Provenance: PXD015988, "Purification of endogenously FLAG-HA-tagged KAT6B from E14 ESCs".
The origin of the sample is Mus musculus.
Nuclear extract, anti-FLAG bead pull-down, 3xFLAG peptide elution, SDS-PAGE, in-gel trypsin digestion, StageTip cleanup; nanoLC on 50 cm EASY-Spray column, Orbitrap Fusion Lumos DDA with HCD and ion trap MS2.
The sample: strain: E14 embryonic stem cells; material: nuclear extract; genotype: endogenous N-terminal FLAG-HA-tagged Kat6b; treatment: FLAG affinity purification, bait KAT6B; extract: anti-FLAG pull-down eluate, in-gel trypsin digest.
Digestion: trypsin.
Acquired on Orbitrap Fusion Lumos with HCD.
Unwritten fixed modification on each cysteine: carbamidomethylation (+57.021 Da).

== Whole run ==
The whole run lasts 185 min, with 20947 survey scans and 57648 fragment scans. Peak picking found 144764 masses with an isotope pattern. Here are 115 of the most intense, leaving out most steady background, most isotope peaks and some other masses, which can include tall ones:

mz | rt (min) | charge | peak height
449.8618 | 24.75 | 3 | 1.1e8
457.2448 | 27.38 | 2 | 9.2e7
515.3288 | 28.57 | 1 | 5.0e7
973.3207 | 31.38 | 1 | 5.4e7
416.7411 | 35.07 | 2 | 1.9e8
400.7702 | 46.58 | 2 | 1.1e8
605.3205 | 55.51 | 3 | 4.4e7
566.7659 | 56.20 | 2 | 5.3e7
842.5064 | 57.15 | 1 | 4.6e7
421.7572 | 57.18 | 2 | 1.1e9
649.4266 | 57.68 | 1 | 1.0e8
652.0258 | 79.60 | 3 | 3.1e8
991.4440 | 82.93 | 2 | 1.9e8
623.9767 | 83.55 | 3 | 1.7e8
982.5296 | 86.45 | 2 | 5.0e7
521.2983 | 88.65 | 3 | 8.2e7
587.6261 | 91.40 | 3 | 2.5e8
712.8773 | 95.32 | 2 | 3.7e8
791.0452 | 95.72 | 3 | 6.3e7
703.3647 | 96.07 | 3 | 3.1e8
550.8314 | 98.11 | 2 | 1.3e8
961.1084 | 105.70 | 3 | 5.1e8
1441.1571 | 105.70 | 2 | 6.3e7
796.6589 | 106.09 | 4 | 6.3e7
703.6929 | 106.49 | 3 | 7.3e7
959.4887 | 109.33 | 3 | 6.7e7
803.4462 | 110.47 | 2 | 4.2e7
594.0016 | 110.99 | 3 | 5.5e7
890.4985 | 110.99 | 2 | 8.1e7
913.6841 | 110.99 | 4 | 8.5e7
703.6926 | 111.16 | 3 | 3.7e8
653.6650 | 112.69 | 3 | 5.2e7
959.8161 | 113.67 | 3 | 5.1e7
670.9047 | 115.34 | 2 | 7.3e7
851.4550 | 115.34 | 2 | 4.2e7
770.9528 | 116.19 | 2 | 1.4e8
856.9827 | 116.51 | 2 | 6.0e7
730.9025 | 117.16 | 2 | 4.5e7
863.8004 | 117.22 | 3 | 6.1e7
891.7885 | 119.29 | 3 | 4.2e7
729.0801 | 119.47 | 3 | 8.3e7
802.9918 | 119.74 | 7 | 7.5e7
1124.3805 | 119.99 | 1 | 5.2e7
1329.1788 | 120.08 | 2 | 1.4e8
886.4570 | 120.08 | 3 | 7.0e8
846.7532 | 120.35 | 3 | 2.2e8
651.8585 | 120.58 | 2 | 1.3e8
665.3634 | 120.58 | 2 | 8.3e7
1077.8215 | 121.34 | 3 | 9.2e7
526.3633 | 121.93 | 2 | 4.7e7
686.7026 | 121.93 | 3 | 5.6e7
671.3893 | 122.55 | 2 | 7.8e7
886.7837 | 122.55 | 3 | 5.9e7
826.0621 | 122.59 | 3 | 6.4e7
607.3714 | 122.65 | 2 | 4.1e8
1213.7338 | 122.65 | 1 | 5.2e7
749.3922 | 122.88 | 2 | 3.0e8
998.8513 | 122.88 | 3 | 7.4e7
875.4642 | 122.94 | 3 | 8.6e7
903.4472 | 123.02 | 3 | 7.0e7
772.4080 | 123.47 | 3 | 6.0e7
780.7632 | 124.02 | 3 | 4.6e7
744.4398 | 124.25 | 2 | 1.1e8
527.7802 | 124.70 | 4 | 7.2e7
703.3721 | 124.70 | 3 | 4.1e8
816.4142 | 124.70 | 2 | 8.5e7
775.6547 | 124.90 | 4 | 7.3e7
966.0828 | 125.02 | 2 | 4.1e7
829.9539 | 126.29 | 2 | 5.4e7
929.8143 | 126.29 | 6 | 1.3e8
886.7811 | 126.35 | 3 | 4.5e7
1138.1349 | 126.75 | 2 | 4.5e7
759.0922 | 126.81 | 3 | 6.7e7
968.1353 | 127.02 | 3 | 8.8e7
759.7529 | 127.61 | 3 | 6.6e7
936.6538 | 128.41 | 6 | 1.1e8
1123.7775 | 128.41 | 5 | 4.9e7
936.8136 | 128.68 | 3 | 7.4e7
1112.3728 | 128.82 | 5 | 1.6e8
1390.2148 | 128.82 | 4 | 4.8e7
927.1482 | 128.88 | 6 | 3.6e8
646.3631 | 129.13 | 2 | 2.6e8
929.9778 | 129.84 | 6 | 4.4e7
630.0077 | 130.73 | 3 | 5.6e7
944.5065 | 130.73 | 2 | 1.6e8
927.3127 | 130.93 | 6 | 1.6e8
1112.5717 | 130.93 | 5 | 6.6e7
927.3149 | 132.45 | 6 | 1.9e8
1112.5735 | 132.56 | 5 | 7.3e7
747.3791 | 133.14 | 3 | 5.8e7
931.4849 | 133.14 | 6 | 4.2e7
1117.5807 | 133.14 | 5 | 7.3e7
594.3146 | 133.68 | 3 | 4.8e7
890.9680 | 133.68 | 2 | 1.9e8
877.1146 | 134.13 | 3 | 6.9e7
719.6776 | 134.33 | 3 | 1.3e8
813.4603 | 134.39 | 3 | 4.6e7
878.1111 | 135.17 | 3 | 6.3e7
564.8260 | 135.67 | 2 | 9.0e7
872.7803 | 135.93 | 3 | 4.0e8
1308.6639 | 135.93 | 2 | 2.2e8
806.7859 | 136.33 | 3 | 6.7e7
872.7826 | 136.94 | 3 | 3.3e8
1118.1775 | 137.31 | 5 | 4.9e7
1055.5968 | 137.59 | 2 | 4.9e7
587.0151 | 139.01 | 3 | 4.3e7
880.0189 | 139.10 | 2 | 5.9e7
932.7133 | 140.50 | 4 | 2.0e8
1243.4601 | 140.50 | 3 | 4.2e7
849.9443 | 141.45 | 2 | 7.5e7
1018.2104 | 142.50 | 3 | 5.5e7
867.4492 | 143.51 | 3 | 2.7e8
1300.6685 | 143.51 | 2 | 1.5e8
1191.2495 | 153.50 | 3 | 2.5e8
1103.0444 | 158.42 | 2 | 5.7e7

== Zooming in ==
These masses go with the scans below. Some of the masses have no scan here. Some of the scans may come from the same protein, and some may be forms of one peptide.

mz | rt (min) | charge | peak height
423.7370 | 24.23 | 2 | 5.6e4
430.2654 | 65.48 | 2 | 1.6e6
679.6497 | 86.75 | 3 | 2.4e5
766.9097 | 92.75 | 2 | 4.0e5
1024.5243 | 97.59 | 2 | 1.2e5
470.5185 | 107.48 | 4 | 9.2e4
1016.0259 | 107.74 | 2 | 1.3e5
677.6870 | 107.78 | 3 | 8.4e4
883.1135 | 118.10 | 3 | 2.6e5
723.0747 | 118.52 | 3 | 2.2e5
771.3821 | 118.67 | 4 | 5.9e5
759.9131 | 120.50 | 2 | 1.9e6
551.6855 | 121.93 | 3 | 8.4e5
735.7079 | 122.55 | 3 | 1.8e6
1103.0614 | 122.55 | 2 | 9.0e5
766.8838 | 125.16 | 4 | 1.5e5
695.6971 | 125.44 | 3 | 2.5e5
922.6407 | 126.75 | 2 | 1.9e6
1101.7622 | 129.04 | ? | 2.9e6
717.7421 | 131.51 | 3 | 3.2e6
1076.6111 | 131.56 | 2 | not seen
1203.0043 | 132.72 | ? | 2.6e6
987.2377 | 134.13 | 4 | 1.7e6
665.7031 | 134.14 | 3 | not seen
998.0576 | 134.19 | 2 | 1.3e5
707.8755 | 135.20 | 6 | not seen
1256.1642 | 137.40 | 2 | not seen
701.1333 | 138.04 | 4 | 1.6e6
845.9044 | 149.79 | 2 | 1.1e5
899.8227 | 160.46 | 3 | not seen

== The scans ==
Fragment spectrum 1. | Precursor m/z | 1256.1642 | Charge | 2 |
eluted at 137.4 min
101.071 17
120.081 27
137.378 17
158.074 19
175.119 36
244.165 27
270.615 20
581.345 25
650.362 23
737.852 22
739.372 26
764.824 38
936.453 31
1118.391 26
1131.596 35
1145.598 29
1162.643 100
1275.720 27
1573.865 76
Peptide candidates:
- AYDMLDKVNALLPTETFISVIR at M+2 - toss-up
- AYDMLDKVN[+0.9840]ALLPTETFISVIR at M+1 - long shot
Either deamidation, or the instrument picked a heavier isotope.
Marked peaks for the leading candidate:
175.119: y1
1162.643: y10
1275.720: y11
1573.865: y14
936.453: b8
1145.598: y10-NH3
120.081: Imm-F

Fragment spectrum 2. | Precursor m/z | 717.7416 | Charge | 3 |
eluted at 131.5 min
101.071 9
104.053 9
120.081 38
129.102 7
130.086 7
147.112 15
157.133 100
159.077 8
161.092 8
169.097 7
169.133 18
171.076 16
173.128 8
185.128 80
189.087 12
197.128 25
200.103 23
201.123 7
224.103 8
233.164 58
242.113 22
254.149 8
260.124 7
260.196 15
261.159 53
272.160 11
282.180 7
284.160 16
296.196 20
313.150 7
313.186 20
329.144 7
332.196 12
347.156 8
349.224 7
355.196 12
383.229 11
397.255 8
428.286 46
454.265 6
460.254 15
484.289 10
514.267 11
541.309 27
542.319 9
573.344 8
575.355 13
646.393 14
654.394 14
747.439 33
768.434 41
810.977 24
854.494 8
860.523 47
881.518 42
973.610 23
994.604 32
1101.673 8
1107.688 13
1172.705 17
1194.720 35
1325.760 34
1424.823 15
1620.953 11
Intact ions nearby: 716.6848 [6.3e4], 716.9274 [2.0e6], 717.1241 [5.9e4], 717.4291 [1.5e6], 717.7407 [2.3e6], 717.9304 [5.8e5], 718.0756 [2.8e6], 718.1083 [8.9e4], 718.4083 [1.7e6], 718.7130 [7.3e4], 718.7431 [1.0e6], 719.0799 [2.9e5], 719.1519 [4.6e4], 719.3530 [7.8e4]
Peptide candidates:
- LASTASPVVMSLLLNLGSHIK - near certain
Marked peaks:
147.112: y1
260.196: y2
397.255: y3
484.289: y4
541.309: y5
654.394: y6
768.434: y7
881.518: y8
994.604: y9
1107.688: y10
1194.720: y11
1325.760: y12
1424.823: y13
1620.953: y15
810.977: y15^2
854.494: y16^2
185.128: b2
272.160: b3
129.102: y1-H2O
130.086: y1-NH3
254.149: b3-H2O
355.196: b4-H2O
157.133: a2
159.077: internal-AS
161.092: internal-ST-CO
169.133: internal-PV-CO
171.076: internal-ST-H2O
173.128: internal-SL-CO
189.087: internal-ST
197.128: internal-PV
201.123: internal-SL
242.113: internal-AST-H2O
260.124: internal-AST
284.160: internal-SPV
296.196: internal-PVV
347.156: internal-STAS
383.229: internal-SPVV
514.267: internal-PVVMS
104.053: Imm-M
Likely co-fragmented peptide: FLAQILTAFPALK [z=2] - b2 261.159, b3 332.196, y4 428.286, b4 460.254, y5 575.355, y6 646.393, y7 747.439, y8 860.523, y9 973.610, y10 1101.673, y11 1172.705

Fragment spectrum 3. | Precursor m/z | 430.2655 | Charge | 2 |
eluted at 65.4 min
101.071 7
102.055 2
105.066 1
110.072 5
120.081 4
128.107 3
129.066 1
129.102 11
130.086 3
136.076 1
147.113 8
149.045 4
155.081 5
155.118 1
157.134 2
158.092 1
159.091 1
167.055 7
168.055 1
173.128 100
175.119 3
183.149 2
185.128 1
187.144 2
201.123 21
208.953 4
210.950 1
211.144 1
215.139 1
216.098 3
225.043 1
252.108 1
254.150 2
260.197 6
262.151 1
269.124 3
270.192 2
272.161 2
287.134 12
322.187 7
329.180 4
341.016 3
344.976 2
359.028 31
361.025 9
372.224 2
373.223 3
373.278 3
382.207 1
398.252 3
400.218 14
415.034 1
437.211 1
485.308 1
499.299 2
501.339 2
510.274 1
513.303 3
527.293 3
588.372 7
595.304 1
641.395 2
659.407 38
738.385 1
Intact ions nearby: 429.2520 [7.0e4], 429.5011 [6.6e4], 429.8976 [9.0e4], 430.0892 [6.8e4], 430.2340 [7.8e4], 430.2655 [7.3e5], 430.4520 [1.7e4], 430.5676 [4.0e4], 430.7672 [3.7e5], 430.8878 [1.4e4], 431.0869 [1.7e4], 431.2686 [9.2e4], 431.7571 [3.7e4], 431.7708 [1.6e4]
Peptide candidates:
- SLASQLIK - near certain
Marked peaks:
147.113: y1
260.197: y2
373.278: y3
501.339: y4
588.372: y5
659.407: y6
201.123: b2
272.161: b3
129.102: y1-H2O
130.086: y1-NH3
641.395: y6-H2O
254.150: b3-H2O
173.128: a2
157.134: internal-LA-CO
185.128: internal-LA
216.098: internal-SQ
269.124: internal-ASQ-H2O
287.134: internal-ASQ
329.180: internal-SQL
400.218: internal-LASQ
101.071: Imm-Q
Likely co-fragmented peptide: RLQEPNLDFR [z=3] - y1 175.119, b2 270.192, y2 322.187, b3 398.252, y3 437.211, b4 527.293, b6 738.385

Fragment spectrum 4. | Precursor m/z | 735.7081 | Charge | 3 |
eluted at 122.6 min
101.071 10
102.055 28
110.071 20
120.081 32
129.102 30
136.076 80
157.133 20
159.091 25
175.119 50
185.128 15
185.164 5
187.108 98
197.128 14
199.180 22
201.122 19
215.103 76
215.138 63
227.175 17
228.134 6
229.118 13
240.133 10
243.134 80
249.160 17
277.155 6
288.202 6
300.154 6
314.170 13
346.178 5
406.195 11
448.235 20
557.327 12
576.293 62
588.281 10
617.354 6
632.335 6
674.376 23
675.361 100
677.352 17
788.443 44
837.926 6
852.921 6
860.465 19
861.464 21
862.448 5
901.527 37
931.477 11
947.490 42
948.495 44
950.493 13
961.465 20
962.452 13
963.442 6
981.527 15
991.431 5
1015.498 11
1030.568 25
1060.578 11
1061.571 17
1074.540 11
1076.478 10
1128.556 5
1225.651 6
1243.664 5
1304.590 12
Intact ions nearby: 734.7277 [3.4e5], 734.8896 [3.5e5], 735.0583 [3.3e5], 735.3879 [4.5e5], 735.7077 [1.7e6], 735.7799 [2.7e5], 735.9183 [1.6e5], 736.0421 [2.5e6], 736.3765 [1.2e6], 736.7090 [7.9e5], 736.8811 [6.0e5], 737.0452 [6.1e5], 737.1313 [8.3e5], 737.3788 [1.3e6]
Peptide candidates:
- DVVDEEKFNVELIVQCIR - near certain
Marked peaks:
175.119: y1
288.202: y2
448.235: y3
576.293: y4
675.361: y5
788.443: y6
901.527: y7
1030.568: y8
1243.664: y10
215.103: b2
314.170: b3
962.452: b8
1076.478: b9
588.281: b10^2
1304.590: b11
1225.651: y10-H2O
187.108: a2
199.180: internal-LI-CO
201.122: internal-VE-CO
215.138: internal-EL-CO
227.175: internal-LI
228.134: internal-VQ
229.118: internal-VE
243.134: internal-EL
101.071: Imm-Q
102.055: Imm-E
120.081: Imm-F

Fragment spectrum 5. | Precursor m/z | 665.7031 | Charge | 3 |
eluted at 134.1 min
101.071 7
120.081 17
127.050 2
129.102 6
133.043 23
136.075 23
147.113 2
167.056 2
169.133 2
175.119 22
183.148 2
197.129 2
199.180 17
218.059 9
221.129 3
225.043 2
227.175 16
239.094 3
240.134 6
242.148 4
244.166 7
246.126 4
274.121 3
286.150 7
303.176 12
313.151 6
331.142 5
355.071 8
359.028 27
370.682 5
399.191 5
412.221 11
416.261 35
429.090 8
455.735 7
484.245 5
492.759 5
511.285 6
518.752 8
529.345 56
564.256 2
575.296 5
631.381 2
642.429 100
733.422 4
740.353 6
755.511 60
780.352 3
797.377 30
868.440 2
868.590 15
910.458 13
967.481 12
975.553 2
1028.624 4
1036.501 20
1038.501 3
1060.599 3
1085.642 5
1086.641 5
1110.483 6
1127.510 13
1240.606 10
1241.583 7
Peptide candidates:
- VPSQVNDGLGCLIILLQR - very likely
Marked peaks:
175.119: y1
303.176: y2
416.261: y3
529.345: y4
642.429: y5
755.511: y6
868.590: y7
1028.624: y8
1085.642: y9
197.129: b2
412.221: b4
511.285: b5
740.353: b7
797.377: b8
910.458: b9
967.481: b10
1127.510: b11
1240.606: b12
286.150: y2-NH3
780.352: b8-NH3
1110.483: b11-NH3
169.133: a2
199.180: internal-LI-CO
218.059: internal-GC
227.175: internal-LI
242.148: internal-LQ
246.126: internal-CL-CO
274.121: internal-CL
313.151: internal-PSQ
331.142: internal-LGC
101.071: Imm-Q
133.043: Imm-C(cam)
1086.641: y9 iso1

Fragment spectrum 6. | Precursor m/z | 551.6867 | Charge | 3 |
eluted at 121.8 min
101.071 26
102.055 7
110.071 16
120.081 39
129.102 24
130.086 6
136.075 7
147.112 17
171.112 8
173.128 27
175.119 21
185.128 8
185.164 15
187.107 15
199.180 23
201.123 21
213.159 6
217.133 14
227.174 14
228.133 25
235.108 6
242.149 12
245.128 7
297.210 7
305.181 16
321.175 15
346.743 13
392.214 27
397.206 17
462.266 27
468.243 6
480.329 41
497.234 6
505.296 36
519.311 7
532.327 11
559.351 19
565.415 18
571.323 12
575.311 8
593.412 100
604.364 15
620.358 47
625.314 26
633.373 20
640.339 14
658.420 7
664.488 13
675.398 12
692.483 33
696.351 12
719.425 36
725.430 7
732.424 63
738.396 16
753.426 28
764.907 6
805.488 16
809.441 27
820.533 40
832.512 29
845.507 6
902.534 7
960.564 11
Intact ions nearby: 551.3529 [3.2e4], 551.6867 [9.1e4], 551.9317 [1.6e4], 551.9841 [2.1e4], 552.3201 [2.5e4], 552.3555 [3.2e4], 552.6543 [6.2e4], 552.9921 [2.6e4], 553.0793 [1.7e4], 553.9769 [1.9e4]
Peptide candidates:
- RLPILVQLVTTLSAK at M+1 - near certain
Marked peaks:
147.112: y1
305.181: y3
519.311: y5
620.358: y6
719.425: y7
832.512: y8
960.564: y9
480.329: b4
593.412: b5
297.210: b5^2
692.483: b6
346.743: b6^2
820.533: b7
129.102: y1-H2O
130.086: y1-NH3
201.123: y2-NH3
175.119: b3-H2O^2
565.415: a5
664.488: a6
101.071: Imm-Q

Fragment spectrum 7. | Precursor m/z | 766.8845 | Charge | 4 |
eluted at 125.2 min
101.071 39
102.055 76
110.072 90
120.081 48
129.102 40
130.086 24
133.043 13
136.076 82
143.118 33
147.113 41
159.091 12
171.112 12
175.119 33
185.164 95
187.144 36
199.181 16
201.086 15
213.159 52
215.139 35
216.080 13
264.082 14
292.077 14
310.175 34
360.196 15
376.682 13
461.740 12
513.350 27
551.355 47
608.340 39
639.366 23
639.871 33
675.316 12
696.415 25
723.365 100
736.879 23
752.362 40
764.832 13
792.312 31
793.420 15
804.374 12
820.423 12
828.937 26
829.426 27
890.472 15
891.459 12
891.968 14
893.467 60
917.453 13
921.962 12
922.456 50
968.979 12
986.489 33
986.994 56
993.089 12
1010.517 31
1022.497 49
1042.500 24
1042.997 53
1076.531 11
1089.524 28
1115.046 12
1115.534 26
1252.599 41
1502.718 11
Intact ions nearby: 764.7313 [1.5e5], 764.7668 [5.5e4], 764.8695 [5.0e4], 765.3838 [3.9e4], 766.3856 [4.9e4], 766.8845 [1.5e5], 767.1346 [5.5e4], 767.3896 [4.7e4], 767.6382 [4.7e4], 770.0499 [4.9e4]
Peptide candidates:
- CMLPHLVASVVQHIAGEEAEGIDGQIYK - near certain
Marked peaks:
147.113: y1
310.175: y2
608.340: y5
723.365: y6
893.467: y8
1022.497: y9
292.077: b2
752.362: b6
376.682: b6^2
922.456: b8
461.740: b8^2
736.879: b13^2
793.420: b14^2
828.937: b15^2
921.962: b17^2
986.489: b18^2
1115.046: b21^2
129.102: y1-H2O
130.086: y1-NH3
1076.531: y10-NH3
820.423: b15-NH3^2
133.043: a1
264.082: a2
143.118: internal-VA-CO
171.112: internal-VA
185.164: internal-LV-CO
201.086: internal-EA
213.159: internal-LV
101.071: Imm-Q
102.055: Imm-E
110.072: Imm-H
136.076: Imm-Y
986.994: b18^2 iso1

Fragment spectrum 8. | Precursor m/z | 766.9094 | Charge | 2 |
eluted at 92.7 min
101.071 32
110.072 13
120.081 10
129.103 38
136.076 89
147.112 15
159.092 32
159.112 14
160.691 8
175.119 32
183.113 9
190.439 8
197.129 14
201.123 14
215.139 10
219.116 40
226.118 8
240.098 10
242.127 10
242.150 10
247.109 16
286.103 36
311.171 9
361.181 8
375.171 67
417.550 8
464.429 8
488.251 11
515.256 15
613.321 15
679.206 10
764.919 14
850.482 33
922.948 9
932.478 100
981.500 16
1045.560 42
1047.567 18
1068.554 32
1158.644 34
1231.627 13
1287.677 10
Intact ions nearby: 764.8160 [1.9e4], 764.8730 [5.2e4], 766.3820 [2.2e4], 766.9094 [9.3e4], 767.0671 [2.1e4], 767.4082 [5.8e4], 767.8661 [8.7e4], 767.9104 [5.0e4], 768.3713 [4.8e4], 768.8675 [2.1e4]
Peptide candidates:
- M[+15.9949]VQLLGSNLSLGER - very likely
Marked peaks:
175.119: y1
361.181: y3
932.478: y9
1045.560: y10
1158.644: y11
247.109: b2
375.171: b3
488.251: b4
183.113: b2-CH4SO
311.171: b3-CH4SO
219.116: a2
101.071: Imm-Q

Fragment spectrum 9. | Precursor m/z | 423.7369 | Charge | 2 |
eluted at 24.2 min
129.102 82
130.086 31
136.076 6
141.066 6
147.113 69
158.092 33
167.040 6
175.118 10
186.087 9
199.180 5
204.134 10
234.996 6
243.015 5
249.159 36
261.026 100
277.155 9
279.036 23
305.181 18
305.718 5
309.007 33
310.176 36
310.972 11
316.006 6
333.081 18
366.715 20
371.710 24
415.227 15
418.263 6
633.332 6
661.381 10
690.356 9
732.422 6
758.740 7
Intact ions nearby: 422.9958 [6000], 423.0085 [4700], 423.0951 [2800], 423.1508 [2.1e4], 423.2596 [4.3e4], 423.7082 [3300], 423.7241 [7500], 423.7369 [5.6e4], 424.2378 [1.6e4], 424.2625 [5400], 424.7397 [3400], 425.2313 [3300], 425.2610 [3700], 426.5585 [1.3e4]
Peptide candidates:
- NADKLTGK - near certain
Marked peaks:
147.113: y1
204.134: y2
305.181: y3
418.263: y4
661.381: y6
732.422: y7
366.715: y7^2
186.087: b2
129.102: y1-H2O
130.086: y1-NH3
158.092: a2
415.227: prec-NH3^2

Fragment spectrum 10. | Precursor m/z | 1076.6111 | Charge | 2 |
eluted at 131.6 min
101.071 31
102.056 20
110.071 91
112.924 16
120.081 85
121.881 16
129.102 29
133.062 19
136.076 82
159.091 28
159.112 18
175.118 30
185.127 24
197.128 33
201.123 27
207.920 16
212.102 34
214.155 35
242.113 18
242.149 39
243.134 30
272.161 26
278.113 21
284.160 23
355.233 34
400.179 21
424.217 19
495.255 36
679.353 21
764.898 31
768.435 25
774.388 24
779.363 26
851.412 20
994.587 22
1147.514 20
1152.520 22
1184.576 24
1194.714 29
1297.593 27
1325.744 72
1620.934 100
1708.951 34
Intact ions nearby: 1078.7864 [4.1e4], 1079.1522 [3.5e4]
Peptide candidates:
- LASTASPVVMSLLLNLGSHIK at M+1 - very likely
Marked peaks:
768.435: y7
994.587: y9
1194.714: y11
1325.744: y12
1620.934: y15
185.127: b2
272.161: b3
129.102: y1-H2O
284.160: internal-SPV
110.071: Imm-H

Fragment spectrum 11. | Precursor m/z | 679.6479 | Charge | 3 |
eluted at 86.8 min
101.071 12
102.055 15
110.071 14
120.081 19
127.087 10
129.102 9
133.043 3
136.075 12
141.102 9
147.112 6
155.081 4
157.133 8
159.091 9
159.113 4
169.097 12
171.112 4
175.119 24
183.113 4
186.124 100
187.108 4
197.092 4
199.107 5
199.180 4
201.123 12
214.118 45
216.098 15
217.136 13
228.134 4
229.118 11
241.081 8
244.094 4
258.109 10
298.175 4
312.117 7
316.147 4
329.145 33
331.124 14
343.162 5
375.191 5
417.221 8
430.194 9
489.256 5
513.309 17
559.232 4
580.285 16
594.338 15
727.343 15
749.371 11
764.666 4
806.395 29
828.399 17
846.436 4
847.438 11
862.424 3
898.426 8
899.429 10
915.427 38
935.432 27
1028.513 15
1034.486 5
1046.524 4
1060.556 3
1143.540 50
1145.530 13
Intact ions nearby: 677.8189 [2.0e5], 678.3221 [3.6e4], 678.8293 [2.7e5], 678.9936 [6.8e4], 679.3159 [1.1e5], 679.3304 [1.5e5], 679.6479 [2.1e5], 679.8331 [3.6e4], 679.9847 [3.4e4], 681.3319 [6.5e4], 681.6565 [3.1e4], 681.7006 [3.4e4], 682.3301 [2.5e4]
Peptide candidates:
- SQDVESVQEVEGPYWQR at M+1 - near certain
Marked peaks:
175.119: y1
489.256: y3
749.371: y5
375.191: y5^2
806.395: y6
935.432: y7
216.098: b2
331.124: b3
430.194: b4
559.232: b5
1145.530: y9-H2O
316.147: internal-VES
343.162: internal-QDV
101.071: Imm-Q
102.055: Imm-E
136.075: Imm-Y
159.091: Imm-W

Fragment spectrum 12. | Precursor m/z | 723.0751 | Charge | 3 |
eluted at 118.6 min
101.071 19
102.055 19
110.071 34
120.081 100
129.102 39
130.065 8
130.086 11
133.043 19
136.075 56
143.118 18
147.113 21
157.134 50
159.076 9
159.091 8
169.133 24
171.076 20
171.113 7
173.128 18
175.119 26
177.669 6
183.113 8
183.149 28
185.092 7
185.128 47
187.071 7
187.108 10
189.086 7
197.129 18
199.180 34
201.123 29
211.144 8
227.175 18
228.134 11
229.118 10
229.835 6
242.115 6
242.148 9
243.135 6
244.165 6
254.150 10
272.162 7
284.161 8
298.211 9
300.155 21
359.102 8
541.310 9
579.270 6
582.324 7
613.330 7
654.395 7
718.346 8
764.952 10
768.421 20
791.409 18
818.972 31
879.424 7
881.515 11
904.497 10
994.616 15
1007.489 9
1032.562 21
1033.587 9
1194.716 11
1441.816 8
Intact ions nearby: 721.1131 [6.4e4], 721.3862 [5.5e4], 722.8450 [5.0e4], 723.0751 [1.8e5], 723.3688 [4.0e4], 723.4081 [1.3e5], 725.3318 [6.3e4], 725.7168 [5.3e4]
Relative to scan 2, this peptide measures about 16.00 Da heavier. Recurring here: scan 2's b3, y1, y5, y6, y7, y8, y9 and y11. Shifted by that mass, divided by the ion's charge: that scan's y15^2 to 818.972.
Peptide candidates:
- LASTASPVVM[+15.9949]SLLLNLGSHIK - near certain
Marked peaks:
147.113: y1
541.310: y5
654.395: y6
768.421: y7
881.515: y8
994.616: y9
1194.716: y11
818.972: y15^2
185.128: b2
272.162: b3
129.102: y1-H2O
130.086: y1-NH3
254.150: b3-H2O
157.134: a2
244.165: a3
284.161: internal-SPV
110.071: Imm-H

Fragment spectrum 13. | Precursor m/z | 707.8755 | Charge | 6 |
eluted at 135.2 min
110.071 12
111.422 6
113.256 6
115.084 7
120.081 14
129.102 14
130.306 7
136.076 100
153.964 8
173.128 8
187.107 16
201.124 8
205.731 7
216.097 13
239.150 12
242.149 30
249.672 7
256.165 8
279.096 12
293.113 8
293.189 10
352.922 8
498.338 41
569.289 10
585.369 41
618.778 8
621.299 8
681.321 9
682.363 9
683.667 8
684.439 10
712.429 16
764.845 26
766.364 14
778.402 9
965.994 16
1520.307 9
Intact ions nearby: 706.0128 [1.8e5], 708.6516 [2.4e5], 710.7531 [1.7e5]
Peptide candidates:
- QKPEN[+0.9840]LGEKPFLHLCGVPDLIGLLHGISESYDVSPLLR - toss-up
- QKPENLGEKPFLHLCGVPDLIGLLHGISESYDVSPLLR at M+1 - long shot
Either deamidation, or the instrument picked a heavier isotope.
Marked peaks for the leading candidate:
498.338: y4
249.672: y4^2
585.369: y5
293.189: y5^2
684.439: y6
239.150: b2-H2O
965.994: b17-H2O^2
173.128: internal-IS-CO
187.107: internal-VS
201.124: internal-IS
279.096: internal-YD
110.071: Imm-H
136.076: Imm-Y

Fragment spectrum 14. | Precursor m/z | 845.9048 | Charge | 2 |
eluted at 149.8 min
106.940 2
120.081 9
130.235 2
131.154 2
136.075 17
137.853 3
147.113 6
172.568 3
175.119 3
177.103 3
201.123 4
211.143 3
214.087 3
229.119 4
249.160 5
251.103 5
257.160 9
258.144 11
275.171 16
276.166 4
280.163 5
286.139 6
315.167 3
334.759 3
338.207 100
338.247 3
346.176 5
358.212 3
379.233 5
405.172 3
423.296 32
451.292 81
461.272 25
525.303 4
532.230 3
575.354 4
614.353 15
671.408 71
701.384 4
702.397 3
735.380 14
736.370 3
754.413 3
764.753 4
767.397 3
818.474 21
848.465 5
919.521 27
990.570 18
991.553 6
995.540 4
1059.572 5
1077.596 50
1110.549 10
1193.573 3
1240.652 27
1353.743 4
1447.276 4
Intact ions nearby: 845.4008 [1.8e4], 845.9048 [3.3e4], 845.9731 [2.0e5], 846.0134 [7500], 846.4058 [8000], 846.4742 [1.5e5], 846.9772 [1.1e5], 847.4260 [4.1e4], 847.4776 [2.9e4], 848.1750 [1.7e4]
Peptide candidates:
- DLGFM[+15.9949]DFICSLVTR at M+1 - very likely
Marked peaks:
175.119: y1
276.166: y2
575.354: y5
735.380: y6
848.465: y7
995.540: y8
1110.549: y9
229.119: b2
286.139: b3
358.212: y3-NH3
201.123: a2
258.144: a3
120.081: Imm-F

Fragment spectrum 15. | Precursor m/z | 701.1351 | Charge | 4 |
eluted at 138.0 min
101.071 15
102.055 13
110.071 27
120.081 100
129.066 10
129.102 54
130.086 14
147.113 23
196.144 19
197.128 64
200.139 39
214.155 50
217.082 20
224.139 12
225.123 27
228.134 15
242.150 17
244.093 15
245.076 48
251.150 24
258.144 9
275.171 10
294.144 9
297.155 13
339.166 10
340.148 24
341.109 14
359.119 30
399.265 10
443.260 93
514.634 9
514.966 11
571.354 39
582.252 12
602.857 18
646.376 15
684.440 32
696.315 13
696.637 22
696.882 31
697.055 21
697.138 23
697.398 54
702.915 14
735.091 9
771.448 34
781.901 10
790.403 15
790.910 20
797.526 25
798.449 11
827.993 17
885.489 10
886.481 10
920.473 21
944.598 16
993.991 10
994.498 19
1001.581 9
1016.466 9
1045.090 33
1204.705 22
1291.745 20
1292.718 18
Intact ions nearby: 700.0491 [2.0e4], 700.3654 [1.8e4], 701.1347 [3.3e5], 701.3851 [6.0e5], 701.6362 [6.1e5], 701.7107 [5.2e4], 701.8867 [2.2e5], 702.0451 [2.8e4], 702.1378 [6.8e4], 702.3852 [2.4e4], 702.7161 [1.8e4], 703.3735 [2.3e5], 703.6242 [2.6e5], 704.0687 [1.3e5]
Peptide candidates:
- QLDENISSFLLHLSPYFLLKPAQK - near certain
Marked peaks:
147.113: y1
275.171: y2
443.260: y4
571.354: y5
684.440: y6
797.526: y7
399.265: y7^2
944.598: y8
1204.705: y10
602.857: y10^2
1291.745: y11
646.376: y11^2
702.915: y12^2
771.448: y13^2
514.634: y13^3
827.993: y14^2
1001.581: y17^2
1045.090: y18^2
697.055: y18^3
242.150: b2
129.102: y1-H2O
130.086: y1-NH3
258.144: y2-NH3
224.139: b2-H2O
225.123: b2-NH3
339.166: b3-H2O
340.148: b3-NH3
582.252: b5-H2O
696.315: b6-NH3
1016.466: b9-H2O
790.403: b14-H2O^2
790.910: b14-NH3^2
920.473: b16-H2O^2
993.991: b17-H2O^2
994.498: b17-NH3^2
101.071: a1
214.155: a2
696.637: prec-H2O^4
696.882: prec-NH3^4
200.139: internal-NI-CO
217.082: internal-DE-CO
228.134: internal-NI
244.093: internal-EN
245.076: internal-DE
251.150: internal-LH
297.155: internal-PAQ
341.109: internal-DEN-H2O
359.119: internal-DEN
102.055: Imm-E
110.071: Imm-H
120.081: Imm-F
514.966: y13^3 iso1
697.138: prec-NH3^4 iso1

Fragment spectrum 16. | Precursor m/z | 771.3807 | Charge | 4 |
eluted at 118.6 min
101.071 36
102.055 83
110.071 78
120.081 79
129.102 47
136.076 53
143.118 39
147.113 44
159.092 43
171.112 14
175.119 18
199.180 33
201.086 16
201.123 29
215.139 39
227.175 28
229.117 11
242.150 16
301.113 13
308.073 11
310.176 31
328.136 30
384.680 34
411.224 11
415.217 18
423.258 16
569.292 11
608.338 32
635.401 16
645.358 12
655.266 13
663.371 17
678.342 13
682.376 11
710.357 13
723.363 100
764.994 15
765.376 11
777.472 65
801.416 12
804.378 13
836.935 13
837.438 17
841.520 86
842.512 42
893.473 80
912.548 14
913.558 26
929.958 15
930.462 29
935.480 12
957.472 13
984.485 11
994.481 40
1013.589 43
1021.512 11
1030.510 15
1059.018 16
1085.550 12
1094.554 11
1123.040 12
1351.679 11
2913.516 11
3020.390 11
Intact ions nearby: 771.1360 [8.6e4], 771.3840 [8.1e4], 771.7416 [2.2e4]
Peptide candidates:
- CM[+15.9949]LPHLVASVVQHIAGEEAEGIDGQIYK at M+2 - near certain
Marked peaks:
147.113: y1
310.176: y2
423.258: y3
608.338: y5
723.363: y6
893.473: y8
308.073: b2
655.266: b5
328.136: b5^2
384.680: b6^2
1351.679: b12
801.416: b14^2
836.935: b15^2
929.958: b17^2
994.481: b18^2
1123.040: b21^2
129.102: y1-H2O
242.150: internal-IAG
301.113: internal-DGQ
101.071: Imm-Q
102.055: Imm-E
110.071: Imm-H
136.076: Imm-Y
837.438: b15^2 iso1
930.462: b17^2 iso1

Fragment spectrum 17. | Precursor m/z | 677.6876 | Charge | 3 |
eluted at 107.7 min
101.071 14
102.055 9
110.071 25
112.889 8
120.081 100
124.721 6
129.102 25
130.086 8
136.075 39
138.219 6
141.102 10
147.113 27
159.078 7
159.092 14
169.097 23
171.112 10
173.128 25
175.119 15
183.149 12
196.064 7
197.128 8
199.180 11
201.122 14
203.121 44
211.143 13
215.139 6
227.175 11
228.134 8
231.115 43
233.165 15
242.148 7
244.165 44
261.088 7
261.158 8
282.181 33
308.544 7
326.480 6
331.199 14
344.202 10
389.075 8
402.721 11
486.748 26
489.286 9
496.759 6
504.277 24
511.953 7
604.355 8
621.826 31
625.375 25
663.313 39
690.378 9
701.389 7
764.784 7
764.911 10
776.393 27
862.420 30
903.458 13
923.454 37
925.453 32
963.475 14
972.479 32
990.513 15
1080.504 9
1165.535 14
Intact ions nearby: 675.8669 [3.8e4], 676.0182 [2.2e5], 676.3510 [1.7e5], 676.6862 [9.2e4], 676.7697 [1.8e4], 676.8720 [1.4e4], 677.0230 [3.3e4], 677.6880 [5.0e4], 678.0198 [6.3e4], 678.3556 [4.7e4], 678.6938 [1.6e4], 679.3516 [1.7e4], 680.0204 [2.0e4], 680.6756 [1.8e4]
Peptide candidates:
- MVIPALIQSDTGDSVEVTR - near certain
Marked peaks:
175.119: y1
504.277: y4
690.378: y6
862.420: y8
963.475: y9
1165.535: y11
231.115: b2
344.202: b3
625.375: b6
203.121: a2
101.071: Imm-Q
102.055: Imm-E

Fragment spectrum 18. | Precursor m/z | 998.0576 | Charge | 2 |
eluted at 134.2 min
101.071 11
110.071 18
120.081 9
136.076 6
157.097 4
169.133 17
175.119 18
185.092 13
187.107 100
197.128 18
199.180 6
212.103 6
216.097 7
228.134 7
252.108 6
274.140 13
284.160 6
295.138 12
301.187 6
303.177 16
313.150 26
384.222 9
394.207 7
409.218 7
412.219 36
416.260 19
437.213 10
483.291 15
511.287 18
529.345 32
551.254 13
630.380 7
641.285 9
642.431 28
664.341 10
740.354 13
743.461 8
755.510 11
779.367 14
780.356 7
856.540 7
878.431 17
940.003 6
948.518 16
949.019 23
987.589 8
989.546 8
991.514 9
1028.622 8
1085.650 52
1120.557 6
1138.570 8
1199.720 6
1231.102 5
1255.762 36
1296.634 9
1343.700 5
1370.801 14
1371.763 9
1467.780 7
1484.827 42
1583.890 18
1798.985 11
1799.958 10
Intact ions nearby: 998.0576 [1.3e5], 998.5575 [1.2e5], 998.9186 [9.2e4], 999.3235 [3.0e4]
The same neutral mass as scan 5, in a different charge state and at about the same time. The peaks in common include that scan's y1, y2, y3, y4, y5, y6, y8 and y9.
Peptide candidates:
- VPSQVNDGLGCLIILLQR - near certain
Marked peaks:
175.119: y1
303.177: y2
416.260: y3
529.345: y4
642.431: y5
755.510: y6
1028.622: y8
1085.650: y9
1255.762: y11
1484.827: y13
1583.890: y14
1798.985: y16
948.518: y17^2
197.128: b2
284.160: b3
412.219: b4
511.287: b5
740.354: b7
940.003: y17-NH3^2
394.207: b4-H2O
779.367: b8-H2O
780.356: b8-NH3
169.133: a2
384.222: a4
483.291: a5
989.546: prec-NH3^2
157.097: internal-PS-CO
185.092: internal-PS
216.097: internal-SQ
228.134: internal-QV
295.138: internal-PSQ-H2O
313.150: internal-PSQ
641.285: internal-PSQVND
101.071: Imm-Q
949.019: y17^2 iso1

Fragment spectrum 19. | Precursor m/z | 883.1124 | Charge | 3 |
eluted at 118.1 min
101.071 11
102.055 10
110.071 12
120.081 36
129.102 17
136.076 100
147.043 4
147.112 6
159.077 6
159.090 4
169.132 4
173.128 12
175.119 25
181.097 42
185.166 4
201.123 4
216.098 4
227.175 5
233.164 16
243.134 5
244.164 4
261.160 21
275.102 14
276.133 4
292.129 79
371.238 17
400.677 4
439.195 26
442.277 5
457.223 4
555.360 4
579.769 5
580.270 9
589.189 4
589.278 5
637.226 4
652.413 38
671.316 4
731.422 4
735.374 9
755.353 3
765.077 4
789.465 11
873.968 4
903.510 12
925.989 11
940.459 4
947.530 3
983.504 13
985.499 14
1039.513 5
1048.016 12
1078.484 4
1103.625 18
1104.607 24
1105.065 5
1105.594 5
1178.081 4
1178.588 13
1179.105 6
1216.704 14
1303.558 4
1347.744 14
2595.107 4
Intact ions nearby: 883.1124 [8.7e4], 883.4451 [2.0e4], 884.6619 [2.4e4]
Peptide candidates:
- YQFLEDSDTSLMLSLNHPLAPVR at M+1 - near certain
Marked peaks:
175.119: y1
371.238: y3
442.277: y4
555.360: y5
652.413: y6
789.465: y7
903.510: y8
1103.625: y10
1216.704: y11
1347.744: y12
925.989: y17^2
983.504: y18^2
1048.016: y19^2
1178.081: y21^2
292.129: b2
439.195: b3
873.968: y16-NH3^2
1039.513: y19-NH3^2
275.102: b2-NH3
173.128: internal-SL-CO
201.123: internal-SL
233.164: internal-FL-CO
243.134: internal-LE
261.160: internal-FL
276.133: internal-QF
101.071: Imm-Q
102.055: Imm-E
110.071: Imm-H
120.081: Imm-F
136.076: Imm-Y
1178.588: y21^2 iso1

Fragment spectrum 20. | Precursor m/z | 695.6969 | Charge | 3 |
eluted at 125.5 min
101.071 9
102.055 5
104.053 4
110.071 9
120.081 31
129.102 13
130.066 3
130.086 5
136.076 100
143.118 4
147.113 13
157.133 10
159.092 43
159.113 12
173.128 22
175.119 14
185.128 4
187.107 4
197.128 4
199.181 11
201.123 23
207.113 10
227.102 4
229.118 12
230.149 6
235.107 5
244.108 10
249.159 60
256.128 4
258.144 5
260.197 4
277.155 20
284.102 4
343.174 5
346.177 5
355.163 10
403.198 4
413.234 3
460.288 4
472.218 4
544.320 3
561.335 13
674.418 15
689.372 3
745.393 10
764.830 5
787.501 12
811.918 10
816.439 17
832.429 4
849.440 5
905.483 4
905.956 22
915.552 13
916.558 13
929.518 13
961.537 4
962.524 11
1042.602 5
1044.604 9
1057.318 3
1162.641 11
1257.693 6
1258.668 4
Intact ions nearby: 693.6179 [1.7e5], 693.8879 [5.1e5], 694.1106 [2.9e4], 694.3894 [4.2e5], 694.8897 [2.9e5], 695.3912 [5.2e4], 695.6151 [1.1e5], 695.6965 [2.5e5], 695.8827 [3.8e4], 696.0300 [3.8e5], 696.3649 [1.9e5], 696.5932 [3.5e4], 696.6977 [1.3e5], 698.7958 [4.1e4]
Peptide candidates:
- YLSVSFMSQLLASNHFLK - near certain
Marked peaks:
147.113: y1
260.197: y2
544.320: y4
745.393: y6
816.439: y7
929.518: y8
1042.602: y9
1257.693: y11
811.918: y14^2
277.155: b2
129.102: y1-H2O
130.086: y1-NH3
346.177: b3-H2O
249.159: a2
157.133: internal-LA-CO
159.113: internal-SV-CO
173.128: internal-LS-CO
185.128: internal-LA
187.107: internal-SV
201.123: internal-LS
207.113: internal-SF-CO
235.107: internal-SF
101.071: Imm-Q
104.053: Imm-M
110.071: Imm-H
120.081: Imm-F
136.076: Imm-Y

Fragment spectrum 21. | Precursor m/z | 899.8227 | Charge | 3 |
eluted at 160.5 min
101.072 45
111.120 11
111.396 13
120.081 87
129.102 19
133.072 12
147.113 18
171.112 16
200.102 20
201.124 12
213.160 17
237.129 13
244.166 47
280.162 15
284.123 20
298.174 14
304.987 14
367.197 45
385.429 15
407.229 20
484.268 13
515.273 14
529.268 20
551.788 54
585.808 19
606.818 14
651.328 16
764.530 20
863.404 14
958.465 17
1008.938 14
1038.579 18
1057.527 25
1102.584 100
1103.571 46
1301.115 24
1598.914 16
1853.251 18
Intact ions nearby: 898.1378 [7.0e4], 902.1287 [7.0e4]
Peptide candidates:
- VLQGVNSEMVLAQLLPM[+15.9949]VEQLLEK - toss-up
Marked peaks:
147.113: y1
1102.584: y9
551.788: y9^2
213.160: b2
958.465: b9
1057.527: b10
129.102: y1-H2O
1038.579: y9-CH4SO
101.072: Imm-Q

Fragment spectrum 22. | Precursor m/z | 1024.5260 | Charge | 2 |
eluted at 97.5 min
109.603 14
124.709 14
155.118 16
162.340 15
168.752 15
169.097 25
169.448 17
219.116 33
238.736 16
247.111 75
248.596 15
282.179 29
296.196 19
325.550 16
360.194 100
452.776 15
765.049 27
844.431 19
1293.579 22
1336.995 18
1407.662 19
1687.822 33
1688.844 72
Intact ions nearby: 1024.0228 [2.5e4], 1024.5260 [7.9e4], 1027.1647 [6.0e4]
Peptide candidates:
- M[+15.9949]VIPALIQSDTGDSVEVTR at M+1 - toss-up
Marked peaks:
1293.579: y12
1687.822: y16
844.431: y16^2
247.111: b2
360.194: b3
296.196: b3-CH4SO
219.116: a2
169.097: internal-PA
282.179: internal-IPA

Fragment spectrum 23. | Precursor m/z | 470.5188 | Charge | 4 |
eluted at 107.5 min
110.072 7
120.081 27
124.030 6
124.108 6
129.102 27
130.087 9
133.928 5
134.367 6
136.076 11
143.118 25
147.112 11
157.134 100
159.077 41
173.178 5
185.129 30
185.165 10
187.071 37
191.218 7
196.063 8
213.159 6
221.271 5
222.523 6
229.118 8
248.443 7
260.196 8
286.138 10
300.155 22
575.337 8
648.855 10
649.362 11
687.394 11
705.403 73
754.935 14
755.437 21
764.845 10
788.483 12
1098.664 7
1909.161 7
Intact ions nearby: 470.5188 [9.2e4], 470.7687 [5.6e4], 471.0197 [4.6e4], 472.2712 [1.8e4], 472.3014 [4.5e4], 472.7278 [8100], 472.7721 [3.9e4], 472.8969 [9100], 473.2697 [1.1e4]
Peptide candidates:
- ALDAVLEEHLKEITGLK - near certain
Marked peaks:
147.112: y1
260.196: y2
788.483: y7
648.855: y11^2
705.403: y12^2
754.935: y13^2
185.129: b2
300.155: b3
129.102: y1-H2O
130.087: y1-NH3
575.337: y10-H2O^2
157.134: a2
159.077: internal-TG
185.165: internal-VL-CO
187.071: internal-DA
213.159: internal-VL
229.118: internal-LD
286.138: internal-DAV
110.072: Imm-H
649.362: y11^2 iso1
755.437: y13^2 iso1

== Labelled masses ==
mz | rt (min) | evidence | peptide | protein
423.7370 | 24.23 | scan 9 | NADKLTGK | Heatr1
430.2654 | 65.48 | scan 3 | SLASQLIK | Heatr1
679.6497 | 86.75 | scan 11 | SQDVESVQEVEGPYWQR at M+1 | Heatr1
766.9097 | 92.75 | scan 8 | M[+15.9949]VQLLGSNLSLGER | Heatr1
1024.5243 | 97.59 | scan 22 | M[+15.9949]VIPALIQSDTGDSVEVTR at M+1 (uncertain) | Heatr1, if the peptide is right
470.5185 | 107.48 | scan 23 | ALDAVLEEHLKEITGLK | Heatr1
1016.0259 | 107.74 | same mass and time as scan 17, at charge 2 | MVIPALIQSDTGDSVEVTR | Heatr1
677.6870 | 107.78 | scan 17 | MVIPALIQSDTGDSVEVTR | Heatr1
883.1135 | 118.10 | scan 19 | YQFLEDSDTSLMLSLNHPLAPVR at M+1 | Heatr1
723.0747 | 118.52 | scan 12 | LASTASPVVM[+15.9949]SLLLNLGSHIK | Heatr1
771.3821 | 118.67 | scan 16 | CM[+15.9949]LPHLVASVVQHIAGEEAEGIDGQIYK at M+2 | Heatr1
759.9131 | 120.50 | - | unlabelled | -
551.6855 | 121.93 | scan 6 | RLPILVQLVTTLSAK at M+1 | Heatr1
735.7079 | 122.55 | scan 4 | DVVDEEKFNVELIVQCIR | Heatr1
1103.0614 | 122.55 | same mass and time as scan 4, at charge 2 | DVVDEEKFNVELIVQCIR | Heatr1
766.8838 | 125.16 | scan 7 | CMLPHLVASVVQHIAGEEAEGIDGQIYK | Heatr1
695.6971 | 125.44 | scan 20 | YLSVSFMSQLLASNHFLK | Heatr1
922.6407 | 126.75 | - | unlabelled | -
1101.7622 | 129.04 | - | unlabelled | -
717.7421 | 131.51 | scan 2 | LASTASPVVMSLLLNLGSHIK | Heatr1
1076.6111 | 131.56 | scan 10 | LASTASPVVMSLLLNLGSHIK at M+1 | Heatr1
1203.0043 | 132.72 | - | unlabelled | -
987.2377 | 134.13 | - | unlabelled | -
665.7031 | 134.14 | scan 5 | VPSQVNDGLGCLIILLQR | Heatr1
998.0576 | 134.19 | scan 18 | VPSQVNDGLGCLIILLQR | Heatr1
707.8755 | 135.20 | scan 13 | QKPEN[+0.9840]LGEKPFLHLCGVPDLIGLLHGISESYDVSPLLR (only a guess) | Heatr1, if the peptide is right
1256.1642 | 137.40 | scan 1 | AYDMLDKVNALLPTETFISVIR at M+2 (uncertain) | Heatr1, if the peptide is right
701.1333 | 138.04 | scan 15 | QLDENISSFLLHLSPYFLLKPAQK | Heatr1
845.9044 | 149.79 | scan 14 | DLGFM[+15.9949]DFICSLVTR at M+1 | Heatr1
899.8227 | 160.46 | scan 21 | VLQGVNSEMVLAQLLPM[+15.9949]VEQLLEK (uncertain) | Heatr1, if the peptide is right

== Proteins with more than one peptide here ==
- Scans 2, 3, 4, 5, 6, 7, 8, 9, 10, 11, 12, 14, 15, 16, 17, 18, 19, 20 and 23: 15 peptides of HEAT repeat-containing protein 1 (Heatr1, G3X9B1). These scans cover residues 89-112, 185-198, 281-288, 293-310, 349-376, 439-455, 473-495, 664-677, 912-932, 1190-1206, 1276-1293, 1352-1370, 1395-1409, 1514-1531 and 1567-1574 of its 2143 residues. Scans 1, 13, 21 and 22 may belong here too.